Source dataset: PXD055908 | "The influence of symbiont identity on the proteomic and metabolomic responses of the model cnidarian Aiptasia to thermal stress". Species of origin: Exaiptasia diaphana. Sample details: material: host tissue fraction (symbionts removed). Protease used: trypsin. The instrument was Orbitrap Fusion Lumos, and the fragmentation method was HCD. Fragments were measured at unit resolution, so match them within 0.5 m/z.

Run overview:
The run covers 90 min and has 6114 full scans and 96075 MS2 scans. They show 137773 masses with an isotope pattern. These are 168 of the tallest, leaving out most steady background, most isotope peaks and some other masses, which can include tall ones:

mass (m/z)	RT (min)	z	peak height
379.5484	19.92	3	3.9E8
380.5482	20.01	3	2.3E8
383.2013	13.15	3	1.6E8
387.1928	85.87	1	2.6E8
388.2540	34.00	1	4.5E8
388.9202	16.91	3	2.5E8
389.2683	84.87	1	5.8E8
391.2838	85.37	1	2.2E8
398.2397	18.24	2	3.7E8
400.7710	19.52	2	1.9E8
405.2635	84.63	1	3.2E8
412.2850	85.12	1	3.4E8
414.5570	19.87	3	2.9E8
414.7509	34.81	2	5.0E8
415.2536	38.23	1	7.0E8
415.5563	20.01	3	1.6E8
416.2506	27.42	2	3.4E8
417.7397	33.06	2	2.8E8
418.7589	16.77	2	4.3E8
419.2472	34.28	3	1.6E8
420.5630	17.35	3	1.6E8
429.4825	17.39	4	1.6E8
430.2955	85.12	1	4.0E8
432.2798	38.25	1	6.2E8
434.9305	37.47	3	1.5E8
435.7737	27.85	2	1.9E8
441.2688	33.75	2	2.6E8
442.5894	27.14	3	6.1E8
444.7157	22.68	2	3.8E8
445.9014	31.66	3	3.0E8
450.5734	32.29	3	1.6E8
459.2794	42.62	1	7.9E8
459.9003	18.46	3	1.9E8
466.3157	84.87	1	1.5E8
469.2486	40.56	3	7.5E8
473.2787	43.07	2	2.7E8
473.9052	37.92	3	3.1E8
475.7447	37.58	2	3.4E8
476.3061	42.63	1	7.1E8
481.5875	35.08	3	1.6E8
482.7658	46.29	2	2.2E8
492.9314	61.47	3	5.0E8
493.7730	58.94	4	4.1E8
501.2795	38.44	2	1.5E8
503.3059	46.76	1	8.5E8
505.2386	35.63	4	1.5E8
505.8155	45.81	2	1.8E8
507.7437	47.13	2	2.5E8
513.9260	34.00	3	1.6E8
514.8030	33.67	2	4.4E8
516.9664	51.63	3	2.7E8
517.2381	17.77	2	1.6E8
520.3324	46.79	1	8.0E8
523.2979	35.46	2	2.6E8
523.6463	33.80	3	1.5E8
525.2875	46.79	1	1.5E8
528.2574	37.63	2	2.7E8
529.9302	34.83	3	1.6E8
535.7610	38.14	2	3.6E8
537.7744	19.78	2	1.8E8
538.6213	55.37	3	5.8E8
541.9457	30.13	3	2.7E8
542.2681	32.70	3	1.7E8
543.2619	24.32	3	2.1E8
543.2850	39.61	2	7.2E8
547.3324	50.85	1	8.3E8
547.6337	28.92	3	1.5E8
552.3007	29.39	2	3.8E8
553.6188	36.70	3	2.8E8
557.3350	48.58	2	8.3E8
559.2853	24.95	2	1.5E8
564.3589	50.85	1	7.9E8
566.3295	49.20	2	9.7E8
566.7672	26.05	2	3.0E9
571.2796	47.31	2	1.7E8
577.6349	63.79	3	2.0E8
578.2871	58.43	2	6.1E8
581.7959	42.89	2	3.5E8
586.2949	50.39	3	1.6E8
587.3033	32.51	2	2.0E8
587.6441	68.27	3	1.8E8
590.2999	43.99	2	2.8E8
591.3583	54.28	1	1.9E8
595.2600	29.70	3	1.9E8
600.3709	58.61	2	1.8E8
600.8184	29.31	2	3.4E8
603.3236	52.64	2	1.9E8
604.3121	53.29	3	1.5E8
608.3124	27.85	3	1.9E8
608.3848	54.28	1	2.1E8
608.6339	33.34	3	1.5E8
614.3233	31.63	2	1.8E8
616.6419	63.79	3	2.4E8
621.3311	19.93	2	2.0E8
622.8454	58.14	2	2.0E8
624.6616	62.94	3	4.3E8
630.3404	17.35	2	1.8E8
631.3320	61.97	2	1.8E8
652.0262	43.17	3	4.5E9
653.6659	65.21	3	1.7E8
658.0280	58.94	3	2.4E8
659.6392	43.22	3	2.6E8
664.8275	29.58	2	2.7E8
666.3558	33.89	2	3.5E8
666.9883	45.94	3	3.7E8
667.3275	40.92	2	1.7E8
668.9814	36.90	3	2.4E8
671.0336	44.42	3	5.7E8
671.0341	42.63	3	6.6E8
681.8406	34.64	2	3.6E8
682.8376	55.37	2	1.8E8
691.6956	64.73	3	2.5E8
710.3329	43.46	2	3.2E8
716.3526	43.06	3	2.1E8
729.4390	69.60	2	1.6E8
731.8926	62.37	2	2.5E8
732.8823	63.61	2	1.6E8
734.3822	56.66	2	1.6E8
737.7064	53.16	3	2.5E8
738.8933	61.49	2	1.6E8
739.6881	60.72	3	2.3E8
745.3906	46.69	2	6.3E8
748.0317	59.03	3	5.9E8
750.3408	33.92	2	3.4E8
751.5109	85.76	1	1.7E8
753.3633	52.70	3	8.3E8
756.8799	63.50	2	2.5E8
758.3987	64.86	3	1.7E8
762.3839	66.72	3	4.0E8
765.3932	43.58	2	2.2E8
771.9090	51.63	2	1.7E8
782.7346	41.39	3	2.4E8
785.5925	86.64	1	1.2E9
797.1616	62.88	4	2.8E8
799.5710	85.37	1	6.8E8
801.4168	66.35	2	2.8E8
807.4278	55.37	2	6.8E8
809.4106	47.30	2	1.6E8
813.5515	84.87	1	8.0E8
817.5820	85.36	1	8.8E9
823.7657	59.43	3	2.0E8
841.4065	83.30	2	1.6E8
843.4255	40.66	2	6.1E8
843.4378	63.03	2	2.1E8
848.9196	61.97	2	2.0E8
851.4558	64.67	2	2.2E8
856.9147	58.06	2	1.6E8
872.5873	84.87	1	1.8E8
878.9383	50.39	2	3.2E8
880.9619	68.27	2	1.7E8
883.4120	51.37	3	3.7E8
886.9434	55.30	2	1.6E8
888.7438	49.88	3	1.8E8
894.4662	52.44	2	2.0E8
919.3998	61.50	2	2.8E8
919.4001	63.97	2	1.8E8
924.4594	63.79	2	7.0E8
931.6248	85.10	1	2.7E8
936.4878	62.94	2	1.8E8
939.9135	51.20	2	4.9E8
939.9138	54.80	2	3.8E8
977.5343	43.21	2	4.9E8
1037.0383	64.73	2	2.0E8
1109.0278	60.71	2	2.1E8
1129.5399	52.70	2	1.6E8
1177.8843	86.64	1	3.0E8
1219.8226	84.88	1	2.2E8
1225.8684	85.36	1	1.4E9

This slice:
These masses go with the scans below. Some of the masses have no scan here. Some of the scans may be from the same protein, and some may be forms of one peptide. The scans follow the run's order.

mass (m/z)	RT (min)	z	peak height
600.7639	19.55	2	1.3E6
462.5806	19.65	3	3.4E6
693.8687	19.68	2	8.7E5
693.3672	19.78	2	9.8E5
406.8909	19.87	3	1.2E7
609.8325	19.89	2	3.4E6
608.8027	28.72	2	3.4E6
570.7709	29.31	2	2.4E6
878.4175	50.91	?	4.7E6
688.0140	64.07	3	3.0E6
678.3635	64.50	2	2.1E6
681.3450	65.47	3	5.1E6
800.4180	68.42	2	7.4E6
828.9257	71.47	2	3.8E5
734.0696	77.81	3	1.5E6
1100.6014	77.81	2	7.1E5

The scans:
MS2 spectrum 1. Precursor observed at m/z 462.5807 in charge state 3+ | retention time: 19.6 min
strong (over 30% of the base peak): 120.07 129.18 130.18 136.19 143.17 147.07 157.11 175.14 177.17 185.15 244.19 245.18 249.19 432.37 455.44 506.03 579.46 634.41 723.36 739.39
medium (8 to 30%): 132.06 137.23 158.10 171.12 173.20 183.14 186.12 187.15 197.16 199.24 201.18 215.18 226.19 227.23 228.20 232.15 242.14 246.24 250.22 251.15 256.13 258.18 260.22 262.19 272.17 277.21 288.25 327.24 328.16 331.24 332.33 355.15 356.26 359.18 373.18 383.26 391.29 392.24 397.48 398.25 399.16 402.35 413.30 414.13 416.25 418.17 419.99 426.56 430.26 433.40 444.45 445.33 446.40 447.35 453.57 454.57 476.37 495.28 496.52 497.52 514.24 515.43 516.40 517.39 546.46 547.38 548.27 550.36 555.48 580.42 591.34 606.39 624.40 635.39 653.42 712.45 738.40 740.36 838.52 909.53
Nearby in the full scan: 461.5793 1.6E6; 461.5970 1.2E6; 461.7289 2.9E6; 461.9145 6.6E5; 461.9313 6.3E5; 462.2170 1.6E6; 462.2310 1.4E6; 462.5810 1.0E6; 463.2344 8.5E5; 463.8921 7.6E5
Rank 1: YIVTAGQHNLNR, confident, 99%
Source protein: Peptidase S1 domain-containing protein (A0A913XZE8)
Peaks accounted for: 136.19 Y immonium, 157.11 y(1)-H2O, 249.19 a(2), 506.03 y(9)++, 175.14 y(1), 455.44 y(8)++, 391.29 y(6)++, 419.99 y(7)++, 555.48 y(10)++, 653.42 y(5), 516.40 y(4), 402.35 y(3), 277.21 b(2), 838.52 y(7), 909.53 y(8), 606.39 b(11)++

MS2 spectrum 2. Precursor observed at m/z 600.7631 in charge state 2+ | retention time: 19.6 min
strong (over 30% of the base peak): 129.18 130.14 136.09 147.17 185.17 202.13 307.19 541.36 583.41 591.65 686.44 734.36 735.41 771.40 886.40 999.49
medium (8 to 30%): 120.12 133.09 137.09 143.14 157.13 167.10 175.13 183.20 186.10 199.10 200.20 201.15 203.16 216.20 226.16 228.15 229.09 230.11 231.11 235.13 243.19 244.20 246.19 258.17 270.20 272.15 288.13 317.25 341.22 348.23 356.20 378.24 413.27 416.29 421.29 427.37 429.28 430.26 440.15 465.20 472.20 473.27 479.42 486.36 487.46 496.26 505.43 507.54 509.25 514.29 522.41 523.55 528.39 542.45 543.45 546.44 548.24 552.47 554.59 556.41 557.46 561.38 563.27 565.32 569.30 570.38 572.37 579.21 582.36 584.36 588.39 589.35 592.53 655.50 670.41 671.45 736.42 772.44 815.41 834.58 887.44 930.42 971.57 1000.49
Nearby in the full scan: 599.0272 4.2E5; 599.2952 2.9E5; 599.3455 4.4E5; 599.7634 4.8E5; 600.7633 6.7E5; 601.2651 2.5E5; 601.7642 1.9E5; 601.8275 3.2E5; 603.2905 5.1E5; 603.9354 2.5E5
Rank 1: SNLDTEYAC(+57.02)K, confident, 99%
Source protein: FERM domain-containing protein (A0A913XEA2)
Peaks accounted for: 129.18 y(1)-H2O, 202.13 b(2), 136.09 Y immonium, 886.40 y(7), 147.17 y(1), 307.19 y(2), 771.40 y(6), 591.65 prec-H2O++, 541.36 y(4), 999.49 y(8), 185.17 b(2)-NH3, 887.44 y(7) isotope, 378.24 y(3), 772.44 y(6) isotope, 1000.49 y(8) isotope, 670.41 y(5), 514.29 b(5)-NH3, 542.45 y(4) isotope, 430.26 b(4), 413.27 b(4)-NH3

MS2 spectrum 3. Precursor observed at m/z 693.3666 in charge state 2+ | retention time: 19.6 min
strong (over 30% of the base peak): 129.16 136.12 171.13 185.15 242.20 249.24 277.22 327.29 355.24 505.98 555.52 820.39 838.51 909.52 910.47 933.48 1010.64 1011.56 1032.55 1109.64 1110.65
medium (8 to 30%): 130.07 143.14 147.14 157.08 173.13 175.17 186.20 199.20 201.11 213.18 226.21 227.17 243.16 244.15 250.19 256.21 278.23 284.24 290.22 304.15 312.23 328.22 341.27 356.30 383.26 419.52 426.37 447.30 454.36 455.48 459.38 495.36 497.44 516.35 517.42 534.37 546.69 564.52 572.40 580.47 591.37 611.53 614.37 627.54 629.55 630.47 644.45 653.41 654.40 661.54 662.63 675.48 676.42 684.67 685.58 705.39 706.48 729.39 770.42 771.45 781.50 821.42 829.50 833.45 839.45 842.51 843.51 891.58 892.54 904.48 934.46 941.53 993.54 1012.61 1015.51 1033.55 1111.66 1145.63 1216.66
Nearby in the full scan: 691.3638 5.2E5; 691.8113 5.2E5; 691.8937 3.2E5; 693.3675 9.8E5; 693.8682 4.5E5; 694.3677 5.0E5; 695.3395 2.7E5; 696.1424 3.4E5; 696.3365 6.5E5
Same neutral mass as scan 1, in a different charge state and at about the same time. Shared peaks include scan 1's b(2), y(1), y(4), y(5), y(7), y(8), y(9)++ and y(10)++.
Rank 1: YIVTAGQHNLNR, confident, 99%
Source protein: Peptidase S1 domain-containing protein (A0A913XZE8)
Peaks accounted for: 249.24 a(2), 1010.64 y(9), 277.22 b(2), 1109.64 y(10), 1011.56 y(9) isotope, 838.51 y(7), 505.98 y(9)++, 1110.65 y(10) isotope, 909.52 y(8), 555.52 y(10)++, 516.35 y(4), 175.17 y(1), 839.45 y(7) isotope, 653.41 y(5), 684.67 prec-H2O++, 459.38 b(4)-H2O, 517.42 y(4) isotope, 781.50 y(6), 993.54 y(9)-NH3, 654.40 y(5) isotope

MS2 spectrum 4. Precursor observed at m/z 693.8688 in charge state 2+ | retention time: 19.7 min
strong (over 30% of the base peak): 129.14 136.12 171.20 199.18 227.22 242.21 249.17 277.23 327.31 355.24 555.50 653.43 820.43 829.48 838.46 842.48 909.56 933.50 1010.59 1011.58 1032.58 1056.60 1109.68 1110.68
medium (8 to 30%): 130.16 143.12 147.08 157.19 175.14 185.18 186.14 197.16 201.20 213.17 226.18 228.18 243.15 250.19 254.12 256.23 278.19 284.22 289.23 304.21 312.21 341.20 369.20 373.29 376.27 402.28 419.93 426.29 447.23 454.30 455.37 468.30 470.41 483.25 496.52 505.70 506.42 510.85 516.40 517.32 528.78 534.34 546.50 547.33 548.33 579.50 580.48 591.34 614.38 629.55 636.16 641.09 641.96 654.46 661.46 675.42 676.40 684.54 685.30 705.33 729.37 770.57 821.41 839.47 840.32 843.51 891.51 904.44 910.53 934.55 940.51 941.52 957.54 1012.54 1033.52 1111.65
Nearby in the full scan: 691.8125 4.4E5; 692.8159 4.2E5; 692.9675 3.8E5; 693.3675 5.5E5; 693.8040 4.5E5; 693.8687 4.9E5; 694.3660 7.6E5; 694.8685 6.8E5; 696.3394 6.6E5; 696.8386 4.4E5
Rank 1: YIVTAGQHNLNR at M+1, confident, 99%
Source protein: Peptidase S1 domain-containing protein (A0A913XZE8)
Peaks accounted for: 249.17 a(2), 1010.59 y(9), 277.23 b(2), 1109.68 y(10), 909.56 y(8), 838.46 y(7), 1011.58 y(9) isotope, 1110.68 y(10) isotope, 555.50 y(10)++, 653.43 y(5), 516.40 y(4), 175.14 y(1), 839.47 y(7) isotope, 910.53 y(8) isotope, 419.93 y(7)++, 455.37 y(8)++, 548.33 b(5), 684.54 prec-H2O++, 376.27 b(3), 157.19 y(1)-H2O, 402.28 y(3), 517.32 y(4) isotope, 289.23 y(2), 654.46 y(5) isotope

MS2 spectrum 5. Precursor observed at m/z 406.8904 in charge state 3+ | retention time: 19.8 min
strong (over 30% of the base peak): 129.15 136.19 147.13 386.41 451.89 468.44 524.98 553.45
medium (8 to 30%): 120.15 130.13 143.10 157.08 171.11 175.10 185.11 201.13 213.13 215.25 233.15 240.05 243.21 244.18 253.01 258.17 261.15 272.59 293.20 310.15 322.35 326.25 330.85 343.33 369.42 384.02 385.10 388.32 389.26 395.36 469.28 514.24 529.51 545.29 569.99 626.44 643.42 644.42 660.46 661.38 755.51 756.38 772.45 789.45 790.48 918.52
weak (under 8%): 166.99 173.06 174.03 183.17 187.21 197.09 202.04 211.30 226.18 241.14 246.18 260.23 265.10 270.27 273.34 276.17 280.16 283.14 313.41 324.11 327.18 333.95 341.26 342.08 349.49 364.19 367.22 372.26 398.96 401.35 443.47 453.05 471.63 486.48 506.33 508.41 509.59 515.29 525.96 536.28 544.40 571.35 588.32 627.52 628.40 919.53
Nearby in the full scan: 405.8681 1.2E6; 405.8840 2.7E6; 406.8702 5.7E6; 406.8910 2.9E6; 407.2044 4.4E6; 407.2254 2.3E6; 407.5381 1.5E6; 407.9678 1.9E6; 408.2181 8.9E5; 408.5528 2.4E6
Rank 1: LGLYEGSRPAR, confident, 99%
Source protein: 40S ribosomal protein S24 (A0A913WTP6)
Peaks accounted for: 553.45 y(10)++, 386.41 y(7)++, 524.98 y(9)++, 468.44 y(8)++, 136.19 Y immonium, 322.35 y(6)++, 143.10 a(2), 175.10 y(1), 157.08 y(1)-H2O, 772.45 y(7), 643.42 y(6), 326.25 y(3)-NH3, 343.33 y(3), 369.42 y(10)+++, 171.11 b(2), 246.18 y(2)

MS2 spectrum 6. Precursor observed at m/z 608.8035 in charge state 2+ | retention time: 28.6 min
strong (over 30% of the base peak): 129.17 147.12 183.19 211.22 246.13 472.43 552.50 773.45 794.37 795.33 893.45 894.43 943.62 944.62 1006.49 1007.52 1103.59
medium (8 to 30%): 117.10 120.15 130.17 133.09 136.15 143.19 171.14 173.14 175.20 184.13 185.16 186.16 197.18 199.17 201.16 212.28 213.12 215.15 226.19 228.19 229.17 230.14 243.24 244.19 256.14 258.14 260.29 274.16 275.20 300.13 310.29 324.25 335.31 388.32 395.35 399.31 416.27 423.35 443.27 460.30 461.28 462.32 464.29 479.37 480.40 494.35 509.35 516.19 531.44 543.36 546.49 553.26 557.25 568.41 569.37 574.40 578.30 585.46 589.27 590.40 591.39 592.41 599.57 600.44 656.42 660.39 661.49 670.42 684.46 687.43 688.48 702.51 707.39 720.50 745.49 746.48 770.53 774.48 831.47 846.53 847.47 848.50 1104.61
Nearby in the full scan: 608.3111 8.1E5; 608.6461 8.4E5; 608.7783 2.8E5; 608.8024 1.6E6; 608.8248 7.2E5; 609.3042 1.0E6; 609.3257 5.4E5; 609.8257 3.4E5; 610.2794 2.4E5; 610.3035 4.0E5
Rank 1: IPLVSENEC(+57.02)R, confident, 99%
Source protein: Peptidase S1 domain-containing protein (A0A913XZE8)
Peaks accounted for: 893.45 y(7), 794.37 y(6), 211.22 b(2), 1006.49 y(8), 552.50 y(9)++, 183.19 a(2), 894.43 y(7) isotope, 795.33 y(6) isotope, 1007.52 y(8) isotope, 1103.59 y(9), 1104.61 y(9) isotope, 578.30 y(4), 324.25 b(3), 707.39 y(5), 175.20 y(1), 395.35 a(4), 335.31 y(2), 464.29 y(3), 423.35 b(4)

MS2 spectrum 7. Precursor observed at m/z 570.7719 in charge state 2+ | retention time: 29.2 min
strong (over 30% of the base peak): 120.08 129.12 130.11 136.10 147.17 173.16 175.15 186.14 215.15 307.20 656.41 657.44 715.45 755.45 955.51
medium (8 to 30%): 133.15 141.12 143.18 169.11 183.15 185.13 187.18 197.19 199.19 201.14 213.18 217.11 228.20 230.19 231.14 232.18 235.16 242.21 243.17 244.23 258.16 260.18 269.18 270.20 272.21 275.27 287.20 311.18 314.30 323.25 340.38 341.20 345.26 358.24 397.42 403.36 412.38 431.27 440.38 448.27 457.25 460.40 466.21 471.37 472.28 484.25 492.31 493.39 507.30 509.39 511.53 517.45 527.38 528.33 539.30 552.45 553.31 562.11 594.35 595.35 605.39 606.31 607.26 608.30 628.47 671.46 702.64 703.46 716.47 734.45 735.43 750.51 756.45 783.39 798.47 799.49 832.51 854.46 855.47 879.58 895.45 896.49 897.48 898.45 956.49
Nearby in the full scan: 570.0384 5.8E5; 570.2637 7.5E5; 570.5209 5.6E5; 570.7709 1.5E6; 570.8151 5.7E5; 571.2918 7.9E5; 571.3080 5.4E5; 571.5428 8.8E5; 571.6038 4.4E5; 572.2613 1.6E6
Rank 1: GQTVFDSVC(+57.02)K, fairly confident, 95%
Source protein: FERM domain-containing protein (A0A913XEA2)
Peaks accounted for: 129.12 y(1)-H2O, 120.08 F immonium, 755.45 y(6), 955.51 y(8), 186.14 b(2), 147.17 y(1), 307.20 y(2), 169.11 b(2)-NH3, 756.45 y(6) isotope, 608.30 y(5), 854.46 y(7), 269.18 b(3)-H2O, 493.39 y(4), 287.20 b(3), 358.24 a(4), 956.49 y(8) isotope, 855.47 y(7) isotope

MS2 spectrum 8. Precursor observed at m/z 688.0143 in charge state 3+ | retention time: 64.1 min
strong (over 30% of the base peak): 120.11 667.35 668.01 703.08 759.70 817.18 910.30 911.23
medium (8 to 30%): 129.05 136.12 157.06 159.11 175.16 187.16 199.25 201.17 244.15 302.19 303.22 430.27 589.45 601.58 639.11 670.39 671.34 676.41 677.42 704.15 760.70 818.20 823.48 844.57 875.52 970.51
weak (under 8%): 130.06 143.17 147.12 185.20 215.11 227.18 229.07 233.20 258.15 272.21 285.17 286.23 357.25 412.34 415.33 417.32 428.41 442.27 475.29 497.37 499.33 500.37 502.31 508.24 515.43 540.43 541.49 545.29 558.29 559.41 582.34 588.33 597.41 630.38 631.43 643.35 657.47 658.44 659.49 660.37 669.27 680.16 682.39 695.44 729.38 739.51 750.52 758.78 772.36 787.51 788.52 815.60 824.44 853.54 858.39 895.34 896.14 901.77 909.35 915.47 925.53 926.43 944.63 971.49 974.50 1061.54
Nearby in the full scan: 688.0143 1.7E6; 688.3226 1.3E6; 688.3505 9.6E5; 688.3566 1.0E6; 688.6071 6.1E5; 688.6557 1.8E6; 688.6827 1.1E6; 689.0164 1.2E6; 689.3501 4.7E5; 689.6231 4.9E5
Rank 1: SGVWDLAGVVSFGAGC(+57.02)ARPR, confident, 99%
Source protein: Peptidase S1 domain-containing protein (A0A913XZE8)
Peaks accounted for: 910.30 y(17)++, 817.18 y(16)++, 703.08 y(14)++, 759.70 y(15)++, 667.35 y(13)++, 120.11 F immonium, 159.11 W immonium, 589.45 y(11)++, 244.15 b(3), 639.11 y(12)++, 175.16 y(1), 157.06 y(1)-H2O, 430.27 b(4), 844.57 y(8), 545.29 b(5), 499.33 y(4), 428.41 y(3), 272.21 y(2), 787.51 y(7), 729.38 b(7)

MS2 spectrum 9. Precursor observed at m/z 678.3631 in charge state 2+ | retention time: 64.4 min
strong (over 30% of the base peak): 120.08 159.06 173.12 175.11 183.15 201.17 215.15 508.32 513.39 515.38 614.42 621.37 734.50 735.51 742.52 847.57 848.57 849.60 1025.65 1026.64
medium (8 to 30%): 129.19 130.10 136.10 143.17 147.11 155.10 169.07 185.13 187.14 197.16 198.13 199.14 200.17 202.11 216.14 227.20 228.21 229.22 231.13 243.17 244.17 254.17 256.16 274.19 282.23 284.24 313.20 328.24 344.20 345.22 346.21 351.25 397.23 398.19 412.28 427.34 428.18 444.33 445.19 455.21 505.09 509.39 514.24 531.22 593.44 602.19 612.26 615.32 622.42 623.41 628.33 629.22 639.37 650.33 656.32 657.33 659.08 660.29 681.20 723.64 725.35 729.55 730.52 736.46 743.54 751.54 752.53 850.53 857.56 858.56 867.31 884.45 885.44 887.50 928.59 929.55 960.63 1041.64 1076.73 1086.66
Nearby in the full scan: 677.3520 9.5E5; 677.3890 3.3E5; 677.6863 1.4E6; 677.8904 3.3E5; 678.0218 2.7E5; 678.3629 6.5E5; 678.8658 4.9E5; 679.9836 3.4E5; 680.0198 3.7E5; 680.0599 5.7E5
Rank 1: GSWPWQVAVGLR, confident, 99%
Source protein: Peptidase S1 domain-containing protein (A0A913XZE8)
Peaks accounted for: 1025.65 y(9), 159.06 W immonium, 513.39 y(9)++, 742.52 y(7), 175.11 y(1), 614.42 y(6), 515.38 y(5), 1026.64 y(9) isotope, 345.22 y(3), 928.59 y(8), 313.20 b(3)-H2O, 444.33 y(4), 615.32 y(6) isotope, 929.55 y(8) isotope, 428.18 b(4), 328.24 y(3)-NH3, 725.35 b(6)-NH3, 427.34 y(4)-NH3

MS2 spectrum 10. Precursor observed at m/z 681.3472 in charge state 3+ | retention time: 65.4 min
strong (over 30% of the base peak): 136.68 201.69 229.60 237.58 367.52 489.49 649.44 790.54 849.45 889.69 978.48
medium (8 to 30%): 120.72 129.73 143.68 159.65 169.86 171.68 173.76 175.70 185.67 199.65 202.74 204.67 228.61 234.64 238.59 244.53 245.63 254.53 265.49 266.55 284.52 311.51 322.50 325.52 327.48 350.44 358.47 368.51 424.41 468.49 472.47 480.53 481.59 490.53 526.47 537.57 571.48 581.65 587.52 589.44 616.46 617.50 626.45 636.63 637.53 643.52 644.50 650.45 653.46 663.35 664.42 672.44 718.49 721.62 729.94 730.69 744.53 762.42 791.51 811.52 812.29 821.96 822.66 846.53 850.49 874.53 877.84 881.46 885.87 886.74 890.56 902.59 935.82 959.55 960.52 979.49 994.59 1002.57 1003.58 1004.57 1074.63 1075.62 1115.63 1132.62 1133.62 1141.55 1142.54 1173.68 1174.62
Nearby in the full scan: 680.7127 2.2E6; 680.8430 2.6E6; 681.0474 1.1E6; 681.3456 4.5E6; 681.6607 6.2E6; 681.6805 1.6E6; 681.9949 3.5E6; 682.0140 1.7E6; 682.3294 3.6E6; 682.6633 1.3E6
Rank 1: TYGVYADVVDLKEWVER, confident, 99%
Source protein: Peptidase S1 domain-containing protein (A0A913XZE8)
Peaks accounted for: 889.69 y(15)++, 1074.63 y(8), 811.52 y(13)++ or b(14)-H2O++, 1173.68 y(9), 959.55 y(7), 846.53 y(6), 1174.62 y(9) isotope, 718.49 y(5) or b(13)-H2O++, 1075.62 y(8) isotope, 729.94 y(12)++, 587.52 y(9)++, 589.44 y(4)

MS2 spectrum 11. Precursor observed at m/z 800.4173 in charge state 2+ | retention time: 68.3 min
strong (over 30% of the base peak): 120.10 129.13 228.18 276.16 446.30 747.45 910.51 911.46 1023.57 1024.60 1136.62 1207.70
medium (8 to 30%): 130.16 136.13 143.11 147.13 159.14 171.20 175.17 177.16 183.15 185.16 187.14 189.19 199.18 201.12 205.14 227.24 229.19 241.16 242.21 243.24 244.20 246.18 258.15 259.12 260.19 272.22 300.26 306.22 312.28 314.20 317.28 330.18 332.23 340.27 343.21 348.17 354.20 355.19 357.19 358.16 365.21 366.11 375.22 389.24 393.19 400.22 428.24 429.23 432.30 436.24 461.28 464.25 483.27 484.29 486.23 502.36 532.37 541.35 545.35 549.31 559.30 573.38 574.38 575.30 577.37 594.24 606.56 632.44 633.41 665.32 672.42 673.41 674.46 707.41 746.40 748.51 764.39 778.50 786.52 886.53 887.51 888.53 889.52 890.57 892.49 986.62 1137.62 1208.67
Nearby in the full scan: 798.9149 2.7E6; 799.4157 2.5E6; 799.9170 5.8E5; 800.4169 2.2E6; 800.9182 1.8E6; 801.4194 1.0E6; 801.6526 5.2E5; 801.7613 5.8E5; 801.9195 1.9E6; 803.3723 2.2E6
Rank 1: STGFALIYDSLDAVK, confident, 99%
Source protein: 40S ribosomal protein S24 (A0A913WTP6)
Peaks accounted for: 910.51 y(8), 1023.57 y(9), 1136.62 y(10), 911.46 y(8) isotope, 120.10 F immonium, 1207.70 y(11), 228.18 b(3)-H2O or y(2)-H2O, 129.13 y(1)-H2O, 1024.60 y(9) isotope, 747.45 y(7), 446.30 b(5)-H2O, 632.44 y(6), 246.18 b(3) or y(2), 1137.62 y(10) isotope, 1208.67 y(11) isotope, 365.21 a(4), 136.13 Y immonium, 559.30 b(6)-H2O, 147.13 y(1), 171.20 b(2)-H2O, 432.30 y(4), 317.28 y(3), 464.25 b(5), 672.42 b(7)-H2O, 577.37 b(6), 549.31 a(6), 189.19 b(2), 545.35 y(5), 300.26 y(3)-NH3, 892.49 y(8)-H2O, 748.51 y(7) isotope, 633.41 y(6) isotope, 375.22 b(4)-H2O, 393.19 b(4), 436.24 a(5)

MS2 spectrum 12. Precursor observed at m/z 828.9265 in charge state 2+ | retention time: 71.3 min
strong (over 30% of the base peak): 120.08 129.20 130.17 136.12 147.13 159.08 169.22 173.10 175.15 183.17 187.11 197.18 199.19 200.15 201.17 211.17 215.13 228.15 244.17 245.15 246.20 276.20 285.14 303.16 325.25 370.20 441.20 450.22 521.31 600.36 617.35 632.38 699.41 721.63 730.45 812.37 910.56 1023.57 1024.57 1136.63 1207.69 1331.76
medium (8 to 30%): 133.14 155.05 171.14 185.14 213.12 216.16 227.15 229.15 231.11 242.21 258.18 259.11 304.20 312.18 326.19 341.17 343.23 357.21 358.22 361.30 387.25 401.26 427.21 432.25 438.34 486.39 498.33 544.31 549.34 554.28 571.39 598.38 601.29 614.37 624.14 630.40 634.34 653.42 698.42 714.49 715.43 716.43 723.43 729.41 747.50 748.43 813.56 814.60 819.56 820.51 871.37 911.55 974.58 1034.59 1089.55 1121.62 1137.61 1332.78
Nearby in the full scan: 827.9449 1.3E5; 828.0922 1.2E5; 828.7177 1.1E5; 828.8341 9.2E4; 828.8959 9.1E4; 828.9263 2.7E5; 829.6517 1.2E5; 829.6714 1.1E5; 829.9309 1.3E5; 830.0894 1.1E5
Compared with scan 11, the neutral mass is about 57.02 Da heavier. The peaks in common include that scan's y(1), y(6), y(8), y(9), y(10) and y(11). Moved by the same mass: that scan's b(4) to 450.22, b(5) to 521.31, b(6) to 634.34.
Rank 1: (+57.02)-STGFALIYDSLDAVK, leaning, 65%
Source protein: 40S ribosomal protein S24 (A0A913WTP6), if the peptide is right
Peaks accounted for: 120.08 F immonium, 1023.57 y(9), 910.56 y(8), 129.20 y(1)-H2O, 136.12 Y immonium, 228.15 b(2)-H2O or y(2)-H2O, 1136.63 y(10), 521.31 b(5), 147.13 y(1), 632.38 y(6), 285.14 b(3)-H2O, 450.22 b(4), 1207.69 y(11), 1024.57 y(9) isotope, 303.16 b(3), 634.34 b(6), 747.50 y(7) or b(7), 1137.61 y(10) isotope, 432.25 y(4) or b(4)-H2O, 911.55 y(8) isotope, 614.37 y(6)-H2O, 729.41 b(7)-H2O or y(7)-H2O

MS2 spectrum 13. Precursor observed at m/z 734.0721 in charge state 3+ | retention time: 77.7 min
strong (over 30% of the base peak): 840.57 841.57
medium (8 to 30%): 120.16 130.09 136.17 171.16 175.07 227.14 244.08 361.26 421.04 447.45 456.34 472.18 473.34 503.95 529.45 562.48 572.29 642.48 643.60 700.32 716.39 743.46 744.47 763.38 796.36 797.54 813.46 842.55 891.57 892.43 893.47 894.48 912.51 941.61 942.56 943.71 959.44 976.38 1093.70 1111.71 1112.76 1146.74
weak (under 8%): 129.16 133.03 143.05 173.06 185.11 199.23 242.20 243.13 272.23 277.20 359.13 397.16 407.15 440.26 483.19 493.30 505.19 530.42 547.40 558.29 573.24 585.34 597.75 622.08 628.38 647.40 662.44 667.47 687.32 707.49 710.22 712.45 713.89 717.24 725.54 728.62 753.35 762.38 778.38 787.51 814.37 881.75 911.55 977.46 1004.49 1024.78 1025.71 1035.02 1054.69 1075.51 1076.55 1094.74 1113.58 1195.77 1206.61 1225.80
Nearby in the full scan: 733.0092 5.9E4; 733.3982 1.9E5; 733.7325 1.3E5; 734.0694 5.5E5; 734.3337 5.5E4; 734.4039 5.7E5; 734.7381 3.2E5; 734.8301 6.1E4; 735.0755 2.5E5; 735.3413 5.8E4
Rank 1: DQDNVQLYLGLTPTGIAIIR, confident, 99%
Source protein: FERM domain-containing protein (A0A913XEA2)
Peaks accounted for: 840.57 y(8), 841.57 y(8) isotope, 136.17 Y immonium, 941.61 y(9), 421.04 y(8)++, 743.46 y(7), 813.46 b(7), 1111.71 y(11), 244.08 b(2), 976.38 b(8), 796.36 b(7)-NH3, 942.56 y(9) isotope, 642.48 y(6), 572.29 b(5), 473.34 b(4), 744.47 y(7) isotope, 959.44 b(8)-NH3, 175.07 y(1), 227.14 b(2)-NH3, 1093.70 y(11)-H2O, 891.57 b(17)-H2O++, 700.32 b(6), 1054.69 y(10), 814.37 b(7) isotope, 359.13 b(3), 1094.74 y(11)-H2O isotope, 585.34 y(5), 725.54 y(7)-H2O, 573.24 b(5) isotope, 977.46 b(8) isotope

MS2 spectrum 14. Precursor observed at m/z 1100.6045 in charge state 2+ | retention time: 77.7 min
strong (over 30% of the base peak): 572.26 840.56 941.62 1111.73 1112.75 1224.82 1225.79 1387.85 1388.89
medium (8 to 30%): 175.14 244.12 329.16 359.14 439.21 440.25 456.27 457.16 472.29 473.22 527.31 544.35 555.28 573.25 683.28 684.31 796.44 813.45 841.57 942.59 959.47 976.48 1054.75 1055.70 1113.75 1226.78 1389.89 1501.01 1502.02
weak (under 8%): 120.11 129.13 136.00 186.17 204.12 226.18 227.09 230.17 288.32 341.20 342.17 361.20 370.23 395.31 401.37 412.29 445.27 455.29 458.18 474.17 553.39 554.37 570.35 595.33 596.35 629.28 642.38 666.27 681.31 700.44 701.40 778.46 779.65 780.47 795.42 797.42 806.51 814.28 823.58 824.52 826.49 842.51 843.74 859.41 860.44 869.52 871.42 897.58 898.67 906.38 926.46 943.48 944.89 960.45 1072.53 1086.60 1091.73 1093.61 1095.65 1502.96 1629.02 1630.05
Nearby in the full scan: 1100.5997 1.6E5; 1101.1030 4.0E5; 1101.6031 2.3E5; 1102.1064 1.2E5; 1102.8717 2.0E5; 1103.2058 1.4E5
The same neutral mass as scan 13, at another charge and at about the same time. Shared peaks include that scan's b(7), b(8), y(1), y(6), y(8), y(9), y(10) and y(11).
Rank 1: DQDNVQLYLGLTPTGIAIIR, confident, 99%
Source protein: FERM domain-containing protein (A0A913XEA2)
Peaks accounted for: 1111.73 y(11), 1112.75 y(11) isotope, 1224.82 y(12), 840.56 y(8), 941.62 y(9), 1387.85 y(13), 572.26 b(5), 1225.79 y(12) isotope, 1388.89 y(13) isotope, 841.57 y(8) isotope, 942.59 y(9) isotope, 1054.75 y(10), 244.12 b(2), 1501.01 y(14), 473.22 b(4), 796.44 b(7)-NH3, 1502.02 y(14) isotope, 175.14 y(1), 683.28 b(6)-NH3, 813.45 b(7), 472.29 y(4), 456.27 b(4)-NH3, 976.48 b(8), 959.47 b(8)-NH3, 359.14 b(3), 1055.70 y(10) isotope, 573.25 b(5) isotope, 555.28 b(5)-NH3, 544.35 a(5), 797.42 b(7)-NH3 isotope, 1072.53 b(9)-NH3, 823.58 y(8)-NH3, 342.17 b(3)-NH3, 227.09 b(2)-NH3, 341.20 b(3)-H2O, 960.45 b(8)-NH3 isotope, 1629.02 y(15), 814.28 b(7) isotope, 401.37 y(3), 642.38 y(6), 474.17 b(4) isotope, 554.37 b(5)-H2O, 445.27 a(4), 795.42 b(7)-H2O, 288.32 y(2), 700.44 b(6), 1091.73 prec-H2O++, 226.18 b(2)-H2O

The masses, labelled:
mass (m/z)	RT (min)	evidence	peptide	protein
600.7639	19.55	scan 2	SNLDTEYAC(+57.02)K	FERM domain-containing protein (A0A913XEA2)
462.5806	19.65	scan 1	YIVTAGQHNLNR	Peptidase S1 domain-containing protein (A0A913XZE8)
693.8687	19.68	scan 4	YIVTAGQHNLNR at M+1	Peptidase S1 domain-containing protein (A0A913XZE8)
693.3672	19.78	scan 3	YIVTAGQHNLNR	Peptidase S1 domain-containing protein (A0A913XZE8)
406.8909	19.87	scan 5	LGLYEGSRPAR	40S ribosomal protein S24 (A0A913WTP6)
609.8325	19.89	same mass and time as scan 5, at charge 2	LGLYEGSRPAR	40S ribosomal protein S24 (A0A913WTP6)
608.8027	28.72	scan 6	IPLVSENEC(+57.02)R	Peptidase S1 domain-containing protein (A0A913XZE8)
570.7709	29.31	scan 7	GQTVFDSVC(+57.02)K	FERM domain-containing protein (A0A913XEA2)
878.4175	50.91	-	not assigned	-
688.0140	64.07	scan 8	SGVWDLAGVVSFGAGC(+57.02)ARPR	Peptidase S1 domain-containing protein (A0A913XZE8)
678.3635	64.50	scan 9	GSWPWQVAVGLR	Peptidase S1 domain-containing protein (A0A913XZE8)
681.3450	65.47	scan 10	TYGVYADVVDLKEWVER	Peptidase S1 domain-containing protein (A0A913XZE8)
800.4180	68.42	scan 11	STGFALIYDSLDAVK	40S ribosomal protein S24 (A0A913WTP6)
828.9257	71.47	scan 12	(+57.02)-STGFALIYDSLDAVK (uncertain)	40S ribosomal protein S24 (A0A913WTP6), if the peptide is right
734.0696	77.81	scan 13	DQDNVQLYLGLTPTGIAIIR	FERM domain-containing protein (A0A913XEA2)
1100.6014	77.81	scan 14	DQDNVQLYLGLTPTGIAIIR	FERM domain-containing protein (A0A913XEA2)

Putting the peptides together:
- Scans 1, 3, 4, 6, 8, 9 and 10: 5 peptides of Peptidase S1 domain-containing protein (A0A913XZE8). These scans cover residues 42-53, 86-97, 183-192 and 228-264 of its 759 residues.
- Scans 2, 7, 13 and 14: 3 peptides of FERM domain-containing protein (A0A913XEA2). These scans cover residues 8-17, 36-45 and 211-230 of its 503 residues.
- Scans 5 and 11: 2 peptides of 40S ribosomal protein S24 (A0A913WTP6). These scans cover residues 70-84 and 95-105 of its 131 residues. Scan 12 may belong here too.